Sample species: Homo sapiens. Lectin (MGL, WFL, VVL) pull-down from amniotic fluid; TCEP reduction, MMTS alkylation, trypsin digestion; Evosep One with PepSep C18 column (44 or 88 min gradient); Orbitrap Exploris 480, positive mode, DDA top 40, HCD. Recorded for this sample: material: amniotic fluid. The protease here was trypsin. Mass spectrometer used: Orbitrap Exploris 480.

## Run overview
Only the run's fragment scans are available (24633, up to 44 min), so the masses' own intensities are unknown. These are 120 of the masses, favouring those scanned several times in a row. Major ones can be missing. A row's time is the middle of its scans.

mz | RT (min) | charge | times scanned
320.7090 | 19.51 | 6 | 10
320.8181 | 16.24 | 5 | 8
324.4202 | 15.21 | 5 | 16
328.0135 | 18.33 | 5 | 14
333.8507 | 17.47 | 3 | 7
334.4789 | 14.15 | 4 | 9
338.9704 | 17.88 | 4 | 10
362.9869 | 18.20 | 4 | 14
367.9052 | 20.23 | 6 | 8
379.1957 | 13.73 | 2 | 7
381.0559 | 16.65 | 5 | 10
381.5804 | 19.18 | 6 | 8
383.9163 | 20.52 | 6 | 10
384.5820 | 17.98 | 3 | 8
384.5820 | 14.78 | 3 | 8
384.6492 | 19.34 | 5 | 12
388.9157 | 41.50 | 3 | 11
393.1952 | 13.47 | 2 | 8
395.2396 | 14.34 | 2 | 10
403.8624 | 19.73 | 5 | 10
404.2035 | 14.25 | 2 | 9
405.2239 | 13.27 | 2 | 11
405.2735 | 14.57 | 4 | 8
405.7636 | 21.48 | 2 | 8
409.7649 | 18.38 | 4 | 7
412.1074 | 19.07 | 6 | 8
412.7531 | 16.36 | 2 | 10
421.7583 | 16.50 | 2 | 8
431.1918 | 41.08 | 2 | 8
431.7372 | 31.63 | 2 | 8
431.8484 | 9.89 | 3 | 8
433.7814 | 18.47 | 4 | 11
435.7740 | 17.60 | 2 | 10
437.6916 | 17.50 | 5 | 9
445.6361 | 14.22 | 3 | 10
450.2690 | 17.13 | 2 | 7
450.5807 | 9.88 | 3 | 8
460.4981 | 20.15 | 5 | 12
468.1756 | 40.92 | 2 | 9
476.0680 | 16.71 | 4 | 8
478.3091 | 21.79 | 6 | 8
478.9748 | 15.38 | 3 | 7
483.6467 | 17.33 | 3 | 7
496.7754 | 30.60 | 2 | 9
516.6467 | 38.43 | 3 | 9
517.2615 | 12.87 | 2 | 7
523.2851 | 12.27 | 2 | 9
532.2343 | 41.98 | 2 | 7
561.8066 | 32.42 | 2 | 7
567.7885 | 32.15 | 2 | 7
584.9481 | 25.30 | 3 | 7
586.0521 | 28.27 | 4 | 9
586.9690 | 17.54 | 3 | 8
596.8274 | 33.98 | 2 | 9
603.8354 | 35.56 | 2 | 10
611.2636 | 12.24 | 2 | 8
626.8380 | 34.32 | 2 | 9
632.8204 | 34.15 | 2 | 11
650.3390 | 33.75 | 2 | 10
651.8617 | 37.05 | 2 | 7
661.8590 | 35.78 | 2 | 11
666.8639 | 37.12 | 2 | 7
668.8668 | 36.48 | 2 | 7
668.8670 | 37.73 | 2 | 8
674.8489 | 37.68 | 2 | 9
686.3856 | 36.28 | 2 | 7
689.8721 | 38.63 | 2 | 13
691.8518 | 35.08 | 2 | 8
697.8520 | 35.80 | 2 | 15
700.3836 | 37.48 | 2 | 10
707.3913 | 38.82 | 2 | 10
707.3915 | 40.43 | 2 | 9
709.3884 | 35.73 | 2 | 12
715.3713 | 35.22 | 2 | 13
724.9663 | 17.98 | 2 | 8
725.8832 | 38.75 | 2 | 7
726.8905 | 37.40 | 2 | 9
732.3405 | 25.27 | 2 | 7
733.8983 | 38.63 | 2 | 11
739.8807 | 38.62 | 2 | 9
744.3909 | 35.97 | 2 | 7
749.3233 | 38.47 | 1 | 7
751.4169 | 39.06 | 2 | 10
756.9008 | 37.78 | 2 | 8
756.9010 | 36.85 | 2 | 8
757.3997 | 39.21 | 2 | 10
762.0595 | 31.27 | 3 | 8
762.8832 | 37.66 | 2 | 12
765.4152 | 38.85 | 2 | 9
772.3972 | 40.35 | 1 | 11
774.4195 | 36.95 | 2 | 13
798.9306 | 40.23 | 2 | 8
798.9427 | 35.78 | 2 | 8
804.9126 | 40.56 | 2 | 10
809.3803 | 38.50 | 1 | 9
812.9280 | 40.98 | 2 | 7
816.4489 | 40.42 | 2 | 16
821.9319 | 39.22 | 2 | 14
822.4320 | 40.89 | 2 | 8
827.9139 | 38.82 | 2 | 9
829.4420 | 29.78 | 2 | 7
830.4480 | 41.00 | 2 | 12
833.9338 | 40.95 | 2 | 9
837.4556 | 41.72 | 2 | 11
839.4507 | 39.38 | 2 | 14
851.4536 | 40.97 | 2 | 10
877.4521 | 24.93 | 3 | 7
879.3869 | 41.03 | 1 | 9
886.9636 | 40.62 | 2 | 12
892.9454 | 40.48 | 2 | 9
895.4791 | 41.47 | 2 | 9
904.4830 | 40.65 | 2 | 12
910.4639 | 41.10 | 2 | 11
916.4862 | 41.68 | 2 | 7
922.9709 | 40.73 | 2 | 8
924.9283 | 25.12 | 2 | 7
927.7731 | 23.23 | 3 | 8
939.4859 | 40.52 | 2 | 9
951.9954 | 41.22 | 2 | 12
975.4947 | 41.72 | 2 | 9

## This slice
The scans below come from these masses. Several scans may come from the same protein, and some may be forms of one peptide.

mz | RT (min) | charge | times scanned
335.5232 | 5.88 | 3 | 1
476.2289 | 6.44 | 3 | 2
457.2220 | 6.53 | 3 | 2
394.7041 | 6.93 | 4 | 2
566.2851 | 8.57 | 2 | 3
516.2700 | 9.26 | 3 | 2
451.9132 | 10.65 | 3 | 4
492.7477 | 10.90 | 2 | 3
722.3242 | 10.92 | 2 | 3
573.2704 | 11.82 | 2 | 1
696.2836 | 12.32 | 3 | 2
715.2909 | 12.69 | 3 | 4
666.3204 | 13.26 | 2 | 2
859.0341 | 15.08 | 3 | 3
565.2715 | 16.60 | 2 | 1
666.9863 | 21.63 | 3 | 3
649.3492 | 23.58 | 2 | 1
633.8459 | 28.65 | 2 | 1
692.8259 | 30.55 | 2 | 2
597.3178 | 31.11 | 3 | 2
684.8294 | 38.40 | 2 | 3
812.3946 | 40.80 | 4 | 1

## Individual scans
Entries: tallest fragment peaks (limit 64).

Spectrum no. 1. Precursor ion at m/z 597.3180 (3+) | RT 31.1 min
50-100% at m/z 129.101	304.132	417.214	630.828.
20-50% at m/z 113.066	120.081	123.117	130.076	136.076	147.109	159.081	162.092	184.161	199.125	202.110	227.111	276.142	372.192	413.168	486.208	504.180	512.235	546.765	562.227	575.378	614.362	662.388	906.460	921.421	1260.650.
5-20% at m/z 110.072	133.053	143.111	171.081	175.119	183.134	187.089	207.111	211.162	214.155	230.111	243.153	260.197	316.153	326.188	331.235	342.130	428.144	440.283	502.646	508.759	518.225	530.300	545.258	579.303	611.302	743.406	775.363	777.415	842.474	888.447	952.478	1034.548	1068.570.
Rank 1: [Delta:H(2)C(2)]-YNILPEKEDSPFALK
Assignment confidence: probable, 85%
Source protein: Pregnancy zone protein (PZP, P20742)
Assigned peaks: 120.081: imm F, 129.101: y1-H2O, 136.076: imm Y, 162.092: a1, 260.197: y2, 304.132: b2, 331.235: y3, 417.214: b3, 530.300: b4, 630.828: y11 2+, 662.388: y6, 777.415: y7, 888.447: y8-H2O, 906.460: y8, 1034.548: y9, 1260.650: y11

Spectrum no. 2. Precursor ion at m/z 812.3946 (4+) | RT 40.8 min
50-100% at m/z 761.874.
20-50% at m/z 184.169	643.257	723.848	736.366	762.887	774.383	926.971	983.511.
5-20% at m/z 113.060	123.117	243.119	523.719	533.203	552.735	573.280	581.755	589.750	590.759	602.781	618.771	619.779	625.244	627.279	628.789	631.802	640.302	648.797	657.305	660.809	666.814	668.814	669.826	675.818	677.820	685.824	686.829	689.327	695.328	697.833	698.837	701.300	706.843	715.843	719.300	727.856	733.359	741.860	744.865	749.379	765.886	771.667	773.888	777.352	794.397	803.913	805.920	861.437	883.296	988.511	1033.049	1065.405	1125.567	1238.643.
Rank 1: M[Oxidation]PC[Carbamidomethyl]AEDYLSVVLNQLC[Carbamidomethyl]VLHEK[Carbamidomethyl]TPVSDR
Assignment confidence: unlikely, 25%
Other contenders: M[Oxidation]PC[Carbamidomethyl]AEDYLSVVLNQLC[Carbamidomethyl]VLHE[Carbamidomethyl]KTPVSDR (unlikely, 5%)
Source protein: Albumin (ALB, P02768), if the peptide is right
Assigned peaks, taking the likeliest candidate: 749.379: y12 2+, 805.920: y13 2+, 861.437: y14-NH3 2+, 883.296: b7, 926.971: y15 2+, 983.511: y16 2+, 988.511: y8, 1033.049: y17 2+, 1065.405: b9-H2O, 1125.567: y9, 1238.643: y10

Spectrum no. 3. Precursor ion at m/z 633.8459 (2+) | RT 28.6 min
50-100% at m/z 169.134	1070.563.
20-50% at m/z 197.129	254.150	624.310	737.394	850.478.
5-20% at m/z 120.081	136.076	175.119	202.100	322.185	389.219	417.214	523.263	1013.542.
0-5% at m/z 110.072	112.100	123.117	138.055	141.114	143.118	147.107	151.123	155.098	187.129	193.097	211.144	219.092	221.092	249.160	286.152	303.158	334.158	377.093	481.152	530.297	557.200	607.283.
Rank 1: [Delta:H(2)C(2)]-AVGYLITGYQR
Assignment confidence: probable, 85%
Source protein: Pregnancy zone protein (PZP, P20742)
Assigned peaks: 136.076: imm Y, 169.134: a2, 175.119: y1, 193.097: int(GY-CO), 197.129: b2, 221.092: int(GY), 254.150: b3, 286.152: y2-NH3, 389.219: a4, 417.214: b4, 523.263: y4, 530.297: b5, 607.283: y5-NH3, 624.310: y5, 737.394: y6, 850.478: y7, 1013.542: y8, 1070.563: y9

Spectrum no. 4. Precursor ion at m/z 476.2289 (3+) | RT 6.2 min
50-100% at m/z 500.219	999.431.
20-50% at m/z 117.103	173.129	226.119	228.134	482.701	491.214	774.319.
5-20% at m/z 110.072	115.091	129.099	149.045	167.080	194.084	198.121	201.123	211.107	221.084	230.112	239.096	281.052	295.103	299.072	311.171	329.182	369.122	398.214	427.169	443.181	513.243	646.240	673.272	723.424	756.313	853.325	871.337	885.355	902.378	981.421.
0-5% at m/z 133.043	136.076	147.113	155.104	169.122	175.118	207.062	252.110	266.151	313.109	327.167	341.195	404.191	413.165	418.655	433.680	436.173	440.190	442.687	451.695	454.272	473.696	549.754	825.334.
Rank 1: VQTVPQTC[Carbamidomethyl]DGH[Carbamidomethyl]K
Assignment confidence: likely, 75%
Source protein: Pregnancy zone protein (PZP, P20742), if the peptide is right
Assigned peaks: 110.072: imm H, 133.043: imm C(cam), 147.113: y1, 173.129: int(TV-CO), 201.123: int(TV), 211.107: b2-NH3, 226.119: int(PQ), 228.134: b2, 230.112: int(QT), 252.110: int(GH[Carbamidomethyl]), 311.171: b3-H2O, 327.167: int(PQT), 329.182: b3, 341.195: y2, 398.214: y3, 442.687: y7-H2O 2+, 443.181: y7-NH3 2+, 451.695: y7 2+, 491.214: y8-H2O 2+, 500.219: y8 2+, 513.243: y4, 549.754: y9 2+, 673.272: y5, 756.313: y6-H2O, 774.319: y6, 885.355: y7-NH3, 902.378: y7, 981.421: y8-H2O, 999.431: y8

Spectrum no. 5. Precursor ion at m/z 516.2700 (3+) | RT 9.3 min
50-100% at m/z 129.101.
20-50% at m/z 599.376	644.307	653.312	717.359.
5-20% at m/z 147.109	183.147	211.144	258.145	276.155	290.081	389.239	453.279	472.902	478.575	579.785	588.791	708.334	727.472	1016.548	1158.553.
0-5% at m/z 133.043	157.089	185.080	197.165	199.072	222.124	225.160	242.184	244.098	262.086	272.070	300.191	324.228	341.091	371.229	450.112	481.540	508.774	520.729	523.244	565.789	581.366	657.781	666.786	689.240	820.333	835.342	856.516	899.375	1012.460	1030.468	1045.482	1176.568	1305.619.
Rank 1: LKEC[Carbamidomethyl]C[Carbamidomethyl]EKPLLEK
Assignment confidence: confident, 99%
Source protein: Albumin (ALB, P02768)
Assigned peaks: 129.101: y1-H2O, 133.043: imm C(cam), 183.147: int(PL-CO), 211.144: int(PL), 225.160: b2-NH3, 242.184: b2, 258.145: y2-H2O, 262.086: int(EC[Carbamidomethyl]-CO), 272.070: int(EC[Carbamidomethyl]-H2O), 276.155: y2, 290.081: int(EC[Carbamidomethyl]), 300.191: y5 2+, 324.228: int(PLL), 371.229: b3, 389.239: y3, 450.112: int(EC[Carbamidomethyl]C[Carbamidomethyl]), 478.575: y11 3+, 508.774: y8 2+, 523.244: b8 2+, 579.785: b9 2+, 581.366: y5-H2O, 588.791: y9 2+, 599.376: y5, 644.307: y10-H2O 2+, 653.312: y10 2+, 717.359: y11 2+, 727.472: y6, 820.333: b6, 856.516: y7, 1016.548: y8, 1045.482: b8, 1176.568: y9, 1305.619: y10

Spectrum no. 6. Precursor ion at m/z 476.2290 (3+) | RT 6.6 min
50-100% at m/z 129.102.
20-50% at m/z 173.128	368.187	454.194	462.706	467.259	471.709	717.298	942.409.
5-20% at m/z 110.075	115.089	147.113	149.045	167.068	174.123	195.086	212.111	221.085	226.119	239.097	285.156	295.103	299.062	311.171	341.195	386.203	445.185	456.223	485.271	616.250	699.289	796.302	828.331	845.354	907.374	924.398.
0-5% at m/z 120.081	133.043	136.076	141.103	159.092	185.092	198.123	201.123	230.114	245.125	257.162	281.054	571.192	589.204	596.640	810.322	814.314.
Rank 1: [Carbamidomethyl]-VQTVPQTC[Carbamidomethyl]DGHK
Assignment confidence: likely, 75%
Source protein: Pregnancy zone protein (PZP, P20742), if the peptide is right
Assigned peaks: 129.102: a1, 133.043: imm C(cam), 147.113: y1, 173.128: int(TV-CO), 195.086: int(GH), 198.123: int(PQ-CO), 201.123: int(TV), 226.119: int(PQ), 230.114: int(QT), 257.162: a2, 285.156: b2, 341.195: y3, 386.203: b3, 456.223: y4, 462.706: y8-H2O 2+, 467.259: b4-H2O, 471.709: y8 2+, 485.271: b4, 616.250: y5, 699.289: y6-H2O, 717.298: y6, 828.331: y7-NH3, 845.354: y7, 924.398: y8-H2O, 942.409: y8

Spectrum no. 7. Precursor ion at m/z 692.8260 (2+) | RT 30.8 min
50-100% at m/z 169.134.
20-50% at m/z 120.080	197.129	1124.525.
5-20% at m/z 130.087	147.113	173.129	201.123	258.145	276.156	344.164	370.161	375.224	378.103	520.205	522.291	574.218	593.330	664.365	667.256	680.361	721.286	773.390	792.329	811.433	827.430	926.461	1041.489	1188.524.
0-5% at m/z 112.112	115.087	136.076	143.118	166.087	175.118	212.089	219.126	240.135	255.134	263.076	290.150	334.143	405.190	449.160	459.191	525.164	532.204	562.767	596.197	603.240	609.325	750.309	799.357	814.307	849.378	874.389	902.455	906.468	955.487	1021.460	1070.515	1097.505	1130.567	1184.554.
Rank 1: [Delta:H(2)C(2)]-AVM[Oxidation]DDFAAFVEK
Assignment confidence: probable, 85%
Source protein: Albumin (ALB, P02768)
Assigned peaks: 120.080: imm F, 130.087: y1-NH3, 147.113: y1, 169.134: a2, 197.129: b2, 258.145: y2-H2O, 276.156: y2, 290.150: int(FAA), 344.164: b3, 375.224: y3, 459.191: b4, 522.291: y4, 525.164: int(M[Oxidation]DDF), 574.218: b5, 593.330: y5, 664.365: y6, 721.286: b6, 792.329: b7, 799.357: b8-CH4SO, 811.433: y7, 926.461: y8, 1041.489: y9, 1124.525: y10-CH4SO, 1188.524: y10

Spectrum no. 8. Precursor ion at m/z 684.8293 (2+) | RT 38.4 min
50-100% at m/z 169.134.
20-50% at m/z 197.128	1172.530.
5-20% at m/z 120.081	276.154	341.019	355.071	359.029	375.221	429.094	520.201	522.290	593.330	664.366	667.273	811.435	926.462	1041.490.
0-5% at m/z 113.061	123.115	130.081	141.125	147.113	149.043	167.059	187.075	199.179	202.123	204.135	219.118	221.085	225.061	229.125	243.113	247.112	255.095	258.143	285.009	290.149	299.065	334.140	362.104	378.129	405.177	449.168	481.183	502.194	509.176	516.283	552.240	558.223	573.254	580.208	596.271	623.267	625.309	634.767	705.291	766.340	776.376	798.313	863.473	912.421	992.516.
Relative to scan 7, the neutral mass is about 15.99 Da lighter. Shared peaks include scan 7's y2, y3, y4, y5, y6, y7, y8 and y9. Moved by the same mass: that scan's b5 to 558.223, b6 to 705.291, y10 to 1172.530.
Rank 1: [Delta:H(2)C(2)]-AVMDDFAAFVEK
Assignment confidence: probable, 85%
Source protein: Albumin (ALB, P02768)
Assigned peaks: 120.081: imm F, 147.113: y1, 169.134: a2, 197.128: b2, 258.143: y2-H2O, 276.154: y2, 290.149: int(FAA), 334.140: int(DFA), 362.104: int(MDD), 375.221: y3, 378.129: int(DDF), 405.177: int(DFAA), 449.168: int(DDFA), 522.290: y4, 558.223: b5, 593.330: y5, 664.366: y6, 705.291: b6, 811.435: y7, 926.462: y8, 1041.490: y9, 1172.530: y10

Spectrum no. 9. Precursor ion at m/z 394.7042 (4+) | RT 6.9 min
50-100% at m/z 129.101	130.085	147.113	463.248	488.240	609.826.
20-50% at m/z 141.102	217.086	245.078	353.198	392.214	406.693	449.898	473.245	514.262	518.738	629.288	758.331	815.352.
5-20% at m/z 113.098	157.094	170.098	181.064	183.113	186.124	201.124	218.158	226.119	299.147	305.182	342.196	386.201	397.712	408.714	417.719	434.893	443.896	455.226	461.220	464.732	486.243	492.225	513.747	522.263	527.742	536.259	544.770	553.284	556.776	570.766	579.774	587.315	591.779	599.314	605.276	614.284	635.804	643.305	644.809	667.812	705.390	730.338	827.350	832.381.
Rank 1: LDELRDEGK[Carbamidomethyl]ASSAK
Assignment confidence: likely, 75%
Source protein: Albumin (ALB, P02768), if the peptide is right
Assigned peaks: 129.101: y1-H2O, 130.085: y1-NH3, 147.113: y1, 201.124: a2, 305.182: y3, 353.198: y7 2+, 392.214: y4, 408.714: y8-H2O 2+, 417.719: y8 2+, 449.898: y12 3+, 463.248: y5, 488.240: y13 3+, 514.262: int(DELR), 544.770: y10-NH3 2+, 553.284: y10 2+, 609.826: y11 2+, 705.390: y7

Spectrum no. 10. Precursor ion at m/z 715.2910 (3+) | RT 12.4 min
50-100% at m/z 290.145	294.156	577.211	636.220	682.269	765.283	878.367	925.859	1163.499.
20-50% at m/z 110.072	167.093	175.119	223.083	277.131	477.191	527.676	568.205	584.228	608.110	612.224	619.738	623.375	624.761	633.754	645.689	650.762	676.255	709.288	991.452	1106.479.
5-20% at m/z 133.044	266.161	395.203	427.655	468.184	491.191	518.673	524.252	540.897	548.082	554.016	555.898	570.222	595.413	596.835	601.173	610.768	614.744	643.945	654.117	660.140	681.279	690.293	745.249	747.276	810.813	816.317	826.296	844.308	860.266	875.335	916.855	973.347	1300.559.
Rank 1: VH[Carbamidomethyl]TEC[Carbamidomethyl]C[Carbamidomethyl]HGDLLEC[Carbamidomethyl]ADDR
Assignment confidence: possible, 45%
Other contenders: [Carbamidomethyl]-VHTEC[Carbamidomethyl]C[Carbamidomethyl]HGDLLEC[Carbamidomethyl]ADDR (unlikely, 25%)
Source protein: Albumin (ALB, P02768), if the peptide is right
Assigned peaks, taking the likeliest candidate: 110.072: imm H, 133.044: imm C(cam), 175.119: y1, 266.161: a2, 290.145: y2, 294.156: b2, 395.203: b3, 491.191: b7 2+, 524.252: b4, 568.205: b9-H2O 2+, 577.211: b9 2+, 633.754: b10 2+, 682.269: y16 3+, 690.293: b11 2+, 709.288: precursor-H2O 3+, 747.276: y6-H2O, 765.283: y6, 810.813: y13 2+, 816.317: a6, 826.296: b6-H2O, 844.308: b6, 875.335: y14 2+, 878.367: y7, 916.855: y15-H2O 2+, 925.859: y15 2+, 991.452: y8, 1106.479: y9, 1163.499: y10, 1300.559: y11

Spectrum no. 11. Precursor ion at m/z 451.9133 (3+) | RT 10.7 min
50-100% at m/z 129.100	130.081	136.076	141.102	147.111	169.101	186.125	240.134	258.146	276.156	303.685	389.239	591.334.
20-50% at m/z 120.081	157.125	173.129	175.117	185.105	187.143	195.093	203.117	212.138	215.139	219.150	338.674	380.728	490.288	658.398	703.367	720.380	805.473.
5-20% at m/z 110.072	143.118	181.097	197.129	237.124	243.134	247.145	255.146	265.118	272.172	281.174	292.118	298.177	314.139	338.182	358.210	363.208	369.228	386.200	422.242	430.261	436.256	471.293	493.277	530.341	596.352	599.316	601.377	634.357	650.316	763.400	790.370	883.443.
Rank 1: LAK[Carbamidomethyl]TYETTLEK
Assignment confidence: possible, 40%
Other contenders: [Carbamidomethyl]-LAKTYETTLEK (unlikely, 30%)
Source protein: Albumin (ALB, P02768), if the peptide is right
Assigned peaks, taking the likeliest candidate: 136.076: imm Y, 147.111: y1, 258.146: y2-H2O, 276.156: y2, 358.210: int(AK[Carbamidomethyl]T), 389.239: y3, 471.293: b4, 490.288: y4, 591.334: y5, 634.357: b5, 720.380: y6, 763.400: b6, 883.443: y7

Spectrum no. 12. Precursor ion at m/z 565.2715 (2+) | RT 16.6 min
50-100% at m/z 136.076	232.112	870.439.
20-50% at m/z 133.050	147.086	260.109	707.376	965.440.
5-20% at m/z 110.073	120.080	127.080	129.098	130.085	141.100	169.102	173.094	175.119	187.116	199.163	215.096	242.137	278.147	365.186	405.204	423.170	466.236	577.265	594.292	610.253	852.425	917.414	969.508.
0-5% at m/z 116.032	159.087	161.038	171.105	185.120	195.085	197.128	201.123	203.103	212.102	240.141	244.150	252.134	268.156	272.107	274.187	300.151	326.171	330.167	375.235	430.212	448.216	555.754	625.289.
Rank 1: C[Carbamidomethyl]VYLQTSMK
Assignment confidence: confident, 99%
Source protein: Pregnancy zone protein (PZP, P20742)
Assigned peaks: 130.085: y1-NH3, 136.076: imm Y, 232.112: a2, 260.109: b2, 365.186: y3, 423.170: b3, 466.236: y4, 577.265: y5-NH3, 594.292: y5, 707.376: y6, 852.425: y7-H2O, 870.439: y7, 969.508: y8

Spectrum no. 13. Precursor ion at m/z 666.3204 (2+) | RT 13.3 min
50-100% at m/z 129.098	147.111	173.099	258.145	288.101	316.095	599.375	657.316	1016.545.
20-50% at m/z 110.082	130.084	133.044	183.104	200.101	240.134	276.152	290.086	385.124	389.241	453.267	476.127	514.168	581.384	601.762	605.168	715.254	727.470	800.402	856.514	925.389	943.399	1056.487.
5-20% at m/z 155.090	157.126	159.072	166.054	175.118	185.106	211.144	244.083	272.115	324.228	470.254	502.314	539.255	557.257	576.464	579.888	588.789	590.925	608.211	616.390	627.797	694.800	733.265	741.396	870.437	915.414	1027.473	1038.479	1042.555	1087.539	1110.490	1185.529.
Relative to scan 5, this peptide measures about 215.16 Da lighter. Shared peaks include that scan's y2, y3, y5, y6, y7, y8 and y9 2+. Shifted by that mass: that scan's b6 to 605.168 (b4 here).
Rank 1: [Delta:H(2)C(2)]-EC[Carbamidomethyl]C[Carbamidomethyl]EKPLLEK
Assignment confidence: probable, 90%
Source protein: Albumin (ALB, P02768)
Assigned peaks: 130.084: y1-NH3, 133.044: imm C(cam), 147.111: y1, 211.144: int(PL), 258.145: y2-H2O, 276.152: y2, 288.101: a2, 316.095: b2, 324.228: int(PLL), 389.241: y3, 453.267: int(PLLE), 476.127: b3, 502.314: y4, 588.789: y9 2+, 599.375: y5, 605.168: b4, 657.316: precursor-H2O 2+, 715.254: b5-H2O, 727.470: y6, 733.265: b5, 856.514: y7, 925.389: b7-H2O, 943.399: b7, 1016.545: y8, 1038.479: b8-H2O, 1056.487: b8, 1185.529: b9

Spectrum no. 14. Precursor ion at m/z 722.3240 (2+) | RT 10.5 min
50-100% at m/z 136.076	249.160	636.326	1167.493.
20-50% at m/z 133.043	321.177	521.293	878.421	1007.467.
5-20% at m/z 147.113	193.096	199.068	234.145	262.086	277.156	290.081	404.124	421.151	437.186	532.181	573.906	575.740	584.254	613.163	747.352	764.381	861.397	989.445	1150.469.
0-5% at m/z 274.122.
Rank 1: YIC[Carbamidomethyl]ENQDSISSK
Assignment confidence: confident, 99%
Source protein: Albumin (ALB, P02768)
Assigned peaks: 133.043: imm C(cam), 136.076: imm Y, 147.113: y1, 234.145: y2, 249.160: a2, 262.086: int(C[Carbamidomethyl]E-CO), 274.122: int(IC[Carbamidomethyl]), 277.156: b2, 290.081: int(C[Carbamidomethyl]E), 321.177: y3, 404.124: int(C[Carbamidomethyl]EN), 437.186: b3, 521.293: y5, 532.181: int(C[Carbamidomethyl]ENQ), 575.740: y10-NH3 2+, 584.254: y10 2+, 636.326: y6, 747.352: y7-NH3, 764.381: y7, 861.397: y8-NH3, 878.421: y8, 989.445: y9-H2O, 1007.467: y9, 1150.469: y10-NH3, 1167.493: y10

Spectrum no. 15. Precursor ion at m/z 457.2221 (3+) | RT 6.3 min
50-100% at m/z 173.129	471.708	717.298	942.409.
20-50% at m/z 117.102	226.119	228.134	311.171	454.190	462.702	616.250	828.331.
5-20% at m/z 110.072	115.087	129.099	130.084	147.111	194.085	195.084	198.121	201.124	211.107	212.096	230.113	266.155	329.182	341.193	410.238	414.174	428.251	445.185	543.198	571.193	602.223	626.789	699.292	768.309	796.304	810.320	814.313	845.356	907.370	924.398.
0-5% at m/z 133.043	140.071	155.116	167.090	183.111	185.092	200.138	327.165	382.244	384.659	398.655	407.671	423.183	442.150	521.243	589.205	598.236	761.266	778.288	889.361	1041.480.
Rank 1: VQTVPQTC[Carbamidomethyl]DGHK
Assignment confidence: confident, 99%
Source protein: Pregnancy zone protein (PZP, P20742)
Assigned peaks: 110.072: imm H, 130.084: y1-NH3, 133.043: imm C(cam), 147.111: y1, 173.129: int(TV-CO), 183.111: int(TV-H2O), 200.138: a2, 201.124: int(TV), 211.107: b2-NH3, 226.119: int(PQ), 228.134: b2, 230.113: int(QT), 311.171: b3-H2O, 327.165: int(PQT), 329.182: b3, 341.193: y3, 410.238: b4-H2O, 414.174: y7-H2O 2+, 423.183: y7 2+, 428.251: b4, 462.702: y8-H2O 2+, 471.708: y8 2+, 521.243: y9 2+, 598.236: y5-H2O, 602.223: int(PQTC[Carbamidomethyl]D), 616.250: y5, 626.789: y11-H2O 2+, 699.292: y6-H2O, 717.298: y6, 828.331: y7-NH3, 845.356: y7, 924.398: y8-H2O, 942.409: y8, 1041.480: y9

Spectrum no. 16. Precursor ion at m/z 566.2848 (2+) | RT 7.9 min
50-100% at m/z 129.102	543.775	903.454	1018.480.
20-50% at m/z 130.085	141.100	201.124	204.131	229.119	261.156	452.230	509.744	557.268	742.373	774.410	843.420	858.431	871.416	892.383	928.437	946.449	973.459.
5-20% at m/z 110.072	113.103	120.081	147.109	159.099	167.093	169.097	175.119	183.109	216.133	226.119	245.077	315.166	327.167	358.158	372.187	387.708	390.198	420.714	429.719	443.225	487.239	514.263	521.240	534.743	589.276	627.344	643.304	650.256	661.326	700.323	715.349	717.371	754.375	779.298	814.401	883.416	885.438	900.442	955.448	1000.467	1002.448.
Rank 1: unassigned

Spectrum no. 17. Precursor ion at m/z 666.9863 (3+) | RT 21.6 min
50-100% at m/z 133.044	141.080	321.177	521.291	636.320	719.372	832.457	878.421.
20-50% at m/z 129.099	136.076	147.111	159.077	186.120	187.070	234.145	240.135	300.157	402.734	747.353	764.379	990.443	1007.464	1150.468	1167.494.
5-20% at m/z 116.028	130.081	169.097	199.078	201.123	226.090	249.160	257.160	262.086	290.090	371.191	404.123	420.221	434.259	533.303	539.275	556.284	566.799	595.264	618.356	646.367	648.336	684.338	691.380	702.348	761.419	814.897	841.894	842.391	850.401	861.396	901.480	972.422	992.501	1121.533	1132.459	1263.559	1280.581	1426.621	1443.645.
Compared with scan 14, the neutral mass is about 555.30 Da heavier. Shared peaks include that scan's y2, y3, y5, y6, y7, y8, y9 and y10. Moved by the same mass: that scan's b2 to 832.457 (b7 here).
Rank 1: ADLAK[Carbamidomethyl]YIC[Carbamidomethyl]ENQDSISSK
Assignment confidence: probable, 90%
Source protein: Albumin (ALB, P02768)
Assigned peaks: 133.044: imm C(cam), 136.076: imm Y, 147.111: y1, 159.077: a2, 187.070: b2, 201.123: int(SI), 234.145: y2, 257.160: int(AK[Carbamidomethyl]), 300.157: b3, 321.177: y3, 371.191: b4, 404.123: int(C[Carbamidomethyl]EN), 420.221: int(AK[Carbamidomethyl]Y), 434.259: y4, 521.291: y5, 636.320: y6, 691.380: a6, 702.348: b6-NH3, 719.372: b6, 747.353: y7-NH3, 764.379: y7, 832.457: b7, 841.894: y14-NH3 2+, 842.391: y14-NH3 2+ 13C, 850.401: y14 2+, 861.396: y8-NH3, 878.421: y8, 990.443: y9-NH3, 1007.464: y9, 1121.533: b9, 1150.468: y10-NH3, 1167.494: y10, 1263.559: y11-NH3, 1280.581: y11, 1426.621: y12-NH3, 1443.645: y12

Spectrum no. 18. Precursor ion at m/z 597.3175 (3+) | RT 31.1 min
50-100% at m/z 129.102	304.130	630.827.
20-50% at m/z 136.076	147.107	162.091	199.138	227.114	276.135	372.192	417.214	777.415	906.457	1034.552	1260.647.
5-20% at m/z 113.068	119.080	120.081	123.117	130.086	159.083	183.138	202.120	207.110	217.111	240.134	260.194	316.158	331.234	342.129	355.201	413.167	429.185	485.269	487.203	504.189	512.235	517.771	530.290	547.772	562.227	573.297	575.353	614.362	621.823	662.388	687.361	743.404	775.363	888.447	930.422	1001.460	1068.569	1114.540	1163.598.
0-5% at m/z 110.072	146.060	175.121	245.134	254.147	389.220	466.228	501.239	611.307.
Same precursor as scan 1 and at about the same time. The peaks in common include that scan's y2, y3, y6, y7, y8, y9, y11 and y11 2+.
Rank 1: [Delta:H(2)C(2)]-YNILPEKEDSPFALK
Assignment confidence: probable, 85%
Source protein: Pregnancy zone protein (PZP, P20742)
Assigned peaks: 120.081: imm F, 129.102: y1-H2O, 130.086: y1-NH3, 136.076: imm Y, 162.091: a1, 260.194: y2, 276.135: a2, 304.130: b2, 331.234: y3, 389.220: a3, 417.214: b3, 573.297: y10-H2O 2+, 575.353: y5, 621.823: y11-H2O 2+, 630.827: y11 2+, 662.388: y6, 777.415: y7, 888.447: y8-H2O, 906.457: y8, 1034.552: y9, 1163.598: y10, 1260.647: y11

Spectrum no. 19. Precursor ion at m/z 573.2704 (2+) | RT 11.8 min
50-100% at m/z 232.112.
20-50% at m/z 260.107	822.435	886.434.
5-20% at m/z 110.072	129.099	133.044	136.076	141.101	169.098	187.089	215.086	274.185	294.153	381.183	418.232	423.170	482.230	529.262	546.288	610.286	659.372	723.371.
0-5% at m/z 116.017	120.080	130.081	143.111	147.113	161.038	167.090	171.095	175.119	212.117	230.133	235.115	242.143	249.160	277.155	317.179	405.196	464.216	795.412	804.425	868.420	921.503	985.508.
Compared with scan 12, this peptide measures about 16.00 Da heavier. The peaks in common include that scan's b2 and b3. Moved by the same mass: scan 12's y3 to 381.183, y4 to 482.230, y5 to 610.286, y6 to 723.371, y7 to 886.434.
Rank 1: C[Carbamidomethyl]VYLQTSM[Oxidation]K
Assignment confidence: confident, 99%
Source protein: Pregnancy zone protein (PZP, P20742)
Assigned peaks: 133.044: a1, 136.076: imm Y, 147.113: y1, 232.112: a2, 249.160: int(YL-CO), 260.107: b2, 277.155: int(YL), 294.153: y2, 381.183: y3, 418.232: y4-CH4SO, 423.170: b3, 464.216: y4-H2O, 482.230: y4, 546.288: y5-CH4SO, 610.286: y5, 659.372: y6-CH4SO, 723.371: y6, 822.435: y7-CH4SO, 868.420: y7-H2O, 886.434: y7, 921.503: y8-CH4SO, 985.508: y8

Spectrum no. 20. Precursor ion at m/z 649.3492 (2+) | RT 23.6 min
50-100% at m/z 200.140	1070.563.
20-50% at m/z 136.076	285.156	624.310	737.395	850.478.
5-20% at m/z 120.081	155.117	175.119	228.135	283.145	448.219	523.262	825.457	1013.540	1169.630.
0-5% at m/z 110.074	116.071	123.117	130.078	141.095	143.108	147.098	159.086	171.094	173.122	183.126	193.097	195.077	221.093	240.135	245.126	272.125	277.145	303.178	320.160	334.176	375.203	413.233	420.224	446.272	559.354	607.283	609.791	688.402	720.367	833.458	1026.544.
Against scan 3, this peptide measures about 31.01 Da heavier. Recurring here: scan 3's y1, y4, y5, y6, y7, y8 and y9. Moved by the same mass: scan 3's b2 to 228.135, b3 to 285.156, b4 to 448.219.
Rank 1: [Carbamidomethyl]-AVGYLITGYQR
Assignment confidence: probable, 85%
Source protein: Pregnancy zone protein (PZP, P20742)
Assigned peaks: 136.076: imm Y, 175.119: y1, 193.097: int(GY-CO), 200.140: a2, 221.093: int(GY), 228.135: b2, 285.156: b3, 303.178: y2, 320.160: int(VGY), 334.176: int(GYL), 420.224: a4, 448.219: b4, 523.262: y4, 607.283: y5-NH3, 624.310: y5, 720.367: y6-NH3, 737.395: y6, 833.458: y7-NH3, 850.478: y7, 1013.540: y8, 1070.563: y9, 1169.630: y10

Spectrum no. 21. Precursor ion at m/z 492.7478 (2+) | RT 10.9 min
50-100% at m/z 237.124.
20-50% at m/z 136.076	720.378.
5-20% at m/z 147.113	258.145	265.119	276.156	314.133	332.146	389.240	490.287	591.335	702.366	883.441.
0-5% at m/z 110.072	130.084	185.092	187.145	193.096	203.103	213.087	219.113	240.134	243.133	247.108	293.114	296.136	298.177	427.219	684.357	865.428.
Rank 1: TYETTLEK
Assignment confidence: confident, 99%
Source protein: Albumin (ALB, P02768)
Assigned peaks: 130.084: y1-NH3, 136.076: imm Y, 147.113: y1, 185.092: int(TT-H2O), 203.103: int(TT), 237.124: a2, 243.133: int(LE), 247.108: b2-H2O, 258.145: y2-H2O, 265.119: b2, 276.156: y2, 293.114: int(YE), 314.133: int(ETT-H2O), 332.146: int(ETT), 389.240: y3, 490.287: y4, 591.335: y5, 702.366: y6-H2O, 720.378: y6, 865.428: y7-H2O, 883.441: y7

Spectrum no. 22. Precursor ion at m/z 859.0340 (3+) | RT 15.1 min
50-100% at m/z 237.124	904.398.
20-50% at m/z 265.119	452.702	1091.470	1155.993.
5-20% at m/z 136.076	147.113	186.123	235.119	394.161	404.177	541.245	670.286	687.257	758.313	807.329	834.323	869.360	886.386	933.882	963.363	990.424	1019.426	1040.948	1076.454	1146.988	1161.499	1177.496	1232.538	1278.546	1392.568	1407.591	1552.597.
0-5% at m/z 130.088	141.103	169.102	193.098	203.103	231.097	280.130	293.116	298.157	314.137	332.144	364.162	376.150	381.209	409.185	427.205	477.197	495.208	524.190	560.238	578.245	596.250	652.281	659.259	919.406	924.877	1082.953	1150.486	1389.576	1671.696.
Rank 1: TYETTLEK[Carbamidomethyl]C[Carbamidomethyl]C[Carbamidomethyl]AAADPHEC[Carbamidomethyl]YAK
Assignment confidence: probable, 90%
Source protein: Albumin (ALB, P02768)
Assigned peaks: 130.088: y1-NH3, 136.076: imm Y, 147.113: y1, 203.103: int(TT), 231.097: int(ET), 235.119: int(PH), 237.124: a2, 265.119: b2, 314.137: int(ETT-H2O), 332.144: int(ETT), 364.162: int(PHE), 376.150: b3-H2O, 381.209: y3, 394.161: b3, 404.177: y6 2+, 452.702: y7 2+, 477.197: b4-H2O, 495.208: b4, 524.190: int(PHEC[Carbamidomethyl]), 541.245: y4, 578.245: b5-H2O, 596.250: b5, 652.281: y5-H2O, 670.286: y5, 687.257: int(PHEC[Carbamidomethyl]Y), 869.360: y14 2+, 886.386: y7-H2O, 904.398: y7, 924.877: y15-H2O 2+, 933.882: y15 2+, 990.424: y16 2+, 1019.426: y8, 1040.948: y17 2+, 1082.953: y18-NH3 2+, 1091.470: y18 2+, 1146.988: y19-H2O 2+, 1155.993: y19 2+, 1161.499: y10, 1232.538: y11, 1392.568: y12, 1552.597: y13, 1671.696: b14

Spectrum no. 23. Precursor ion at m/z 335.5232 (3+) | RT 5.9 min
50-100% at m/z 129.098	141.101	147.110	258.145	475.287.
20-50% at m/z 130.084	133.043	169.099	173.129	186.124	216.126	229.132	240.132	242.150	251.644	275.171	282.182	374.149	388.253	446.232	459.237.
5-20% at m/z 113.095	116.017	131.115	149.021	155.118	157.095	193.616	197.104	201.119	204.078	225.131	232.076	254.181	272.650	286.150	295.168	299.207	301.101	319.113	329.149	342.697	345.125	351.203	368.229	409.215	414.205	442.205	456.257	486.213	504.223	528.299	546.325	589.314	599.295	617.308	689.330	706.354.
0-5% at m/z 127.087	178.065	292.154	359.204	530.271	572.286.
Rank 1: LK[Carbamidomethyl]C[Carbamidomethyl]ASLQK
Assignment confidence: likely, 75%
Other contenders: [Carbamidomethyl]-LKC[Carbamidomethyl]ASLQK (unlikely, 10%)
Source protein: Albumin (ALB, P02768)
Assigned peaks, taking the likeliest candidate: 130.084: y1-NH3, 133.043: imm C(cam), 141.101: b2-H2O 2+, 147.110: y1, 204.078: int(C[Carbamidomethyl]A-CO), 232.076: int(C[Carbamidomethyl]A), 242.150: int(LQ), 258.145: y2-NH3, 275.171: y2, 282.182: b2-NH3, 299.207: b2, 388.253: y3, 442.205: b3-NH3, 446.232: y7 2+, 459.237: b3, 475.287: y4, 504.223: int(K[Carbamidomethyl]C[Carbamidomethyl]AS), 530.271: b4, 546.325: y5, 589.314: a5, 599.295: b5-H2O, 617.308: b5, 689.330: y6-NH3, 706.354: y6

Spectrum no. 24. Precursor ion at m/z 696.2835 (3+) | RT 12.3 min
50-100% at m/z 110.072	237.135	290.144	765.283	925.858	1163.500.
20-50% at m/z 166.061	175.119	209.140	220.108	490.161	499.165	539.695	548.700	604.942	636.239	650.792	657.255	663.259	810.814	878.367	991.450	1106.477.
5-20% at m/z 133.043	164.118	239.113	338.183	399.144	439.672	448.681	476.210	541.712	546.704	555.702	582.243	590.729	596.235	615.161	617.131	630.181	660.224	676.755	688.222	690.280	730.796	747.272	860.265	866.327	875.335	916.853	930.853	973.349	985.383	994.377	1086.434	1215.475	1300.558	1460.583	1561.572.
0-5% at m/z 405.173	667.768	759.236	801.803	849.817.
Rank 1: VHTEC[Carbamidomethyl]C[Carbamidomethyl]HGDLLEC[Carbamidomethyl]ADDR
Assignment confidence: confident, 99%
Source protein: Albumin (ALB, P02768)
Assigned peaks: 110.072: imm H, 133.043: imm C(cam), 175.119: y1, 209.140: a2, 237.135: b2, 239.113: int(HT), 290.144: y2, 338.183: b3, 405.173: y3, 476.210: y4, 539.695: b9-H2O 2+, 548.700: b9 2+, 596.235: b10-H2O 2+, 636.239: y5, 663.259: y16 3+, 690.280: precursor-H2O 3+, 730.796: y12 2+, 747.272: y6-H2O, 765.283: y6, 801.803: y13-H2O 2+, 810.814: y13 2+, 866.327: y14-H2O 2+, 875.335: y14 2+, 878.367: y7, 916.853: y15-H2O 2+, 925.858: y15 2+, 985.383: y16-H2O 2+, 991.450: y8, 1106.477: y9, 1163.500: y10, 1300.558: y11, 1460.583: y12

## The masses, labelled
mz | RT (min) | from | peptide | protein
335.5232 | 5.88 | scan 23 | LK[Carbamidomethyl]C[Carbamidomethyl]ASLQK (site uncertain) | ALB
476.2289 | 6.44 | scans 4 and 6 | [Carbamidomethyl]-VQTVPQTC[Carbamidomethyl]DGHK (uncertain) | PZP, if the peptide is right
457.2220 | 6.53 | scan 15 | VQTVPQTC[Carbamidomethyl]DGHK | PZP
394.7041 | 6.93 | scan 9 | LDELRDEGK[Carbamidomethyl]ASSAK (uncertain) | ALB, if the peptide is right
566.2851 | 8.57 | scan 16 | no label | -
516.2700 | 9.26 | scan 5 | LKEC[Carbamidomethyl]C[Carbamidomethyl]EKPLLEK | ALB
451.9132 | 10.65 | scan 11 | LAK[Carbamidomethyl]TYETTLEK (only a guess) | ALB, if the peptide is right
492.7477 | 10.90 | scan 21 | TYETTLEK | ALB
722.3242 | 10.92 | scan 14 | YIC[Carbamidomethyl]ENQDSISSK | ALB
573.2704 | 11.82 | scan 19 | C[Carbamidomethyl]VYLQTSM[Oxidation]K | PZP
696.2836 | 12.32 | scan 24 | VHTEC[Carbamidomethyl]C[Carbamidomethyl]HGDLLEC[Carbamidomethyl]ADDR | ALB
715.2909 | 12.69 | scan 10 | VH[Carbamidomethyl]TEC[Carbamidomethyl]C[Carbamidomethyl]HGDLLEC[Carbamidomethyl]ADDR (only a guess) | ALB, if the peptide is right
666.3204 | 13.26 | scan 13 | [Delta:H(2)C(2)]-EC[Carbamidomethyl]C[Carbamidomethyl]EKPLLEK | ALB
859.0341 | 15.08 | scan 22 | TYETTLEK[Carbamidomethyl]C[Carbamidomethyl]C[Carbamidomethyl]AAADPHEC[Carbamidomethyl]YAK | ALB
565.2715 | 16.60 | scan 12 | C[Carbamidomethyl]VYLQTSMK | PZP
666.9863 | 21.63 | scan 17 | ADLAK[Carbamidomethyl]YIC[Carbamidomethyl]ENQDSISSK | ALB
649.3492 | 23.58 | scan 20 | [Carbamidomethyl]-AVGYLITGYQR | PZP
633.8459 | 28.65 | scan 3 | [Delta:H(2)C(2)]-AVGYLITGYQR | PZP
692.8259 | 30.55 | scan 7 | [Delta:H(2)C(2)]-AVM[Oxidation]DDFAAFVEK | ALB
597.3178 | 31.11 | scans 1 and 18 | [Delta:H(2)C(2)]-YNILPEKEDSPFALK | PZP
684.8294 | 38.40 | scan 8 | [Delta:H(2)C(2)]-AVMDDFAAFVEK | ALB
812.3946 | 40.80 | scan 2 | M[Oxidation]PC[Carbamidomethyl]AEDYLSVVLNQLC[Carbamidomethyl]VLHEK[Carbamidomethyl]TPVSDR (only a guess) | ALB, if the peptide is right

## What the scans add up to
- Scans 1, 3, 12, 15, 18, 19 and 20: 4 peptides of Pregnancy zone protein (PZP, P20742). These scans cover residues 1010-1020 and 1327-1362 of its 1482 residues. Scans 4 and 6 may belong here too.
- Scans 5, 7, 8, 13, 14, 17, 21, 22, 23 and 24: 9 peptides of Albumin (ALB, P02768). These scans cover residues 222-229, 265-310, 376-396 and 570-581 of its 609 residues. Scans 2, 9, 10 and 11 may belong here too.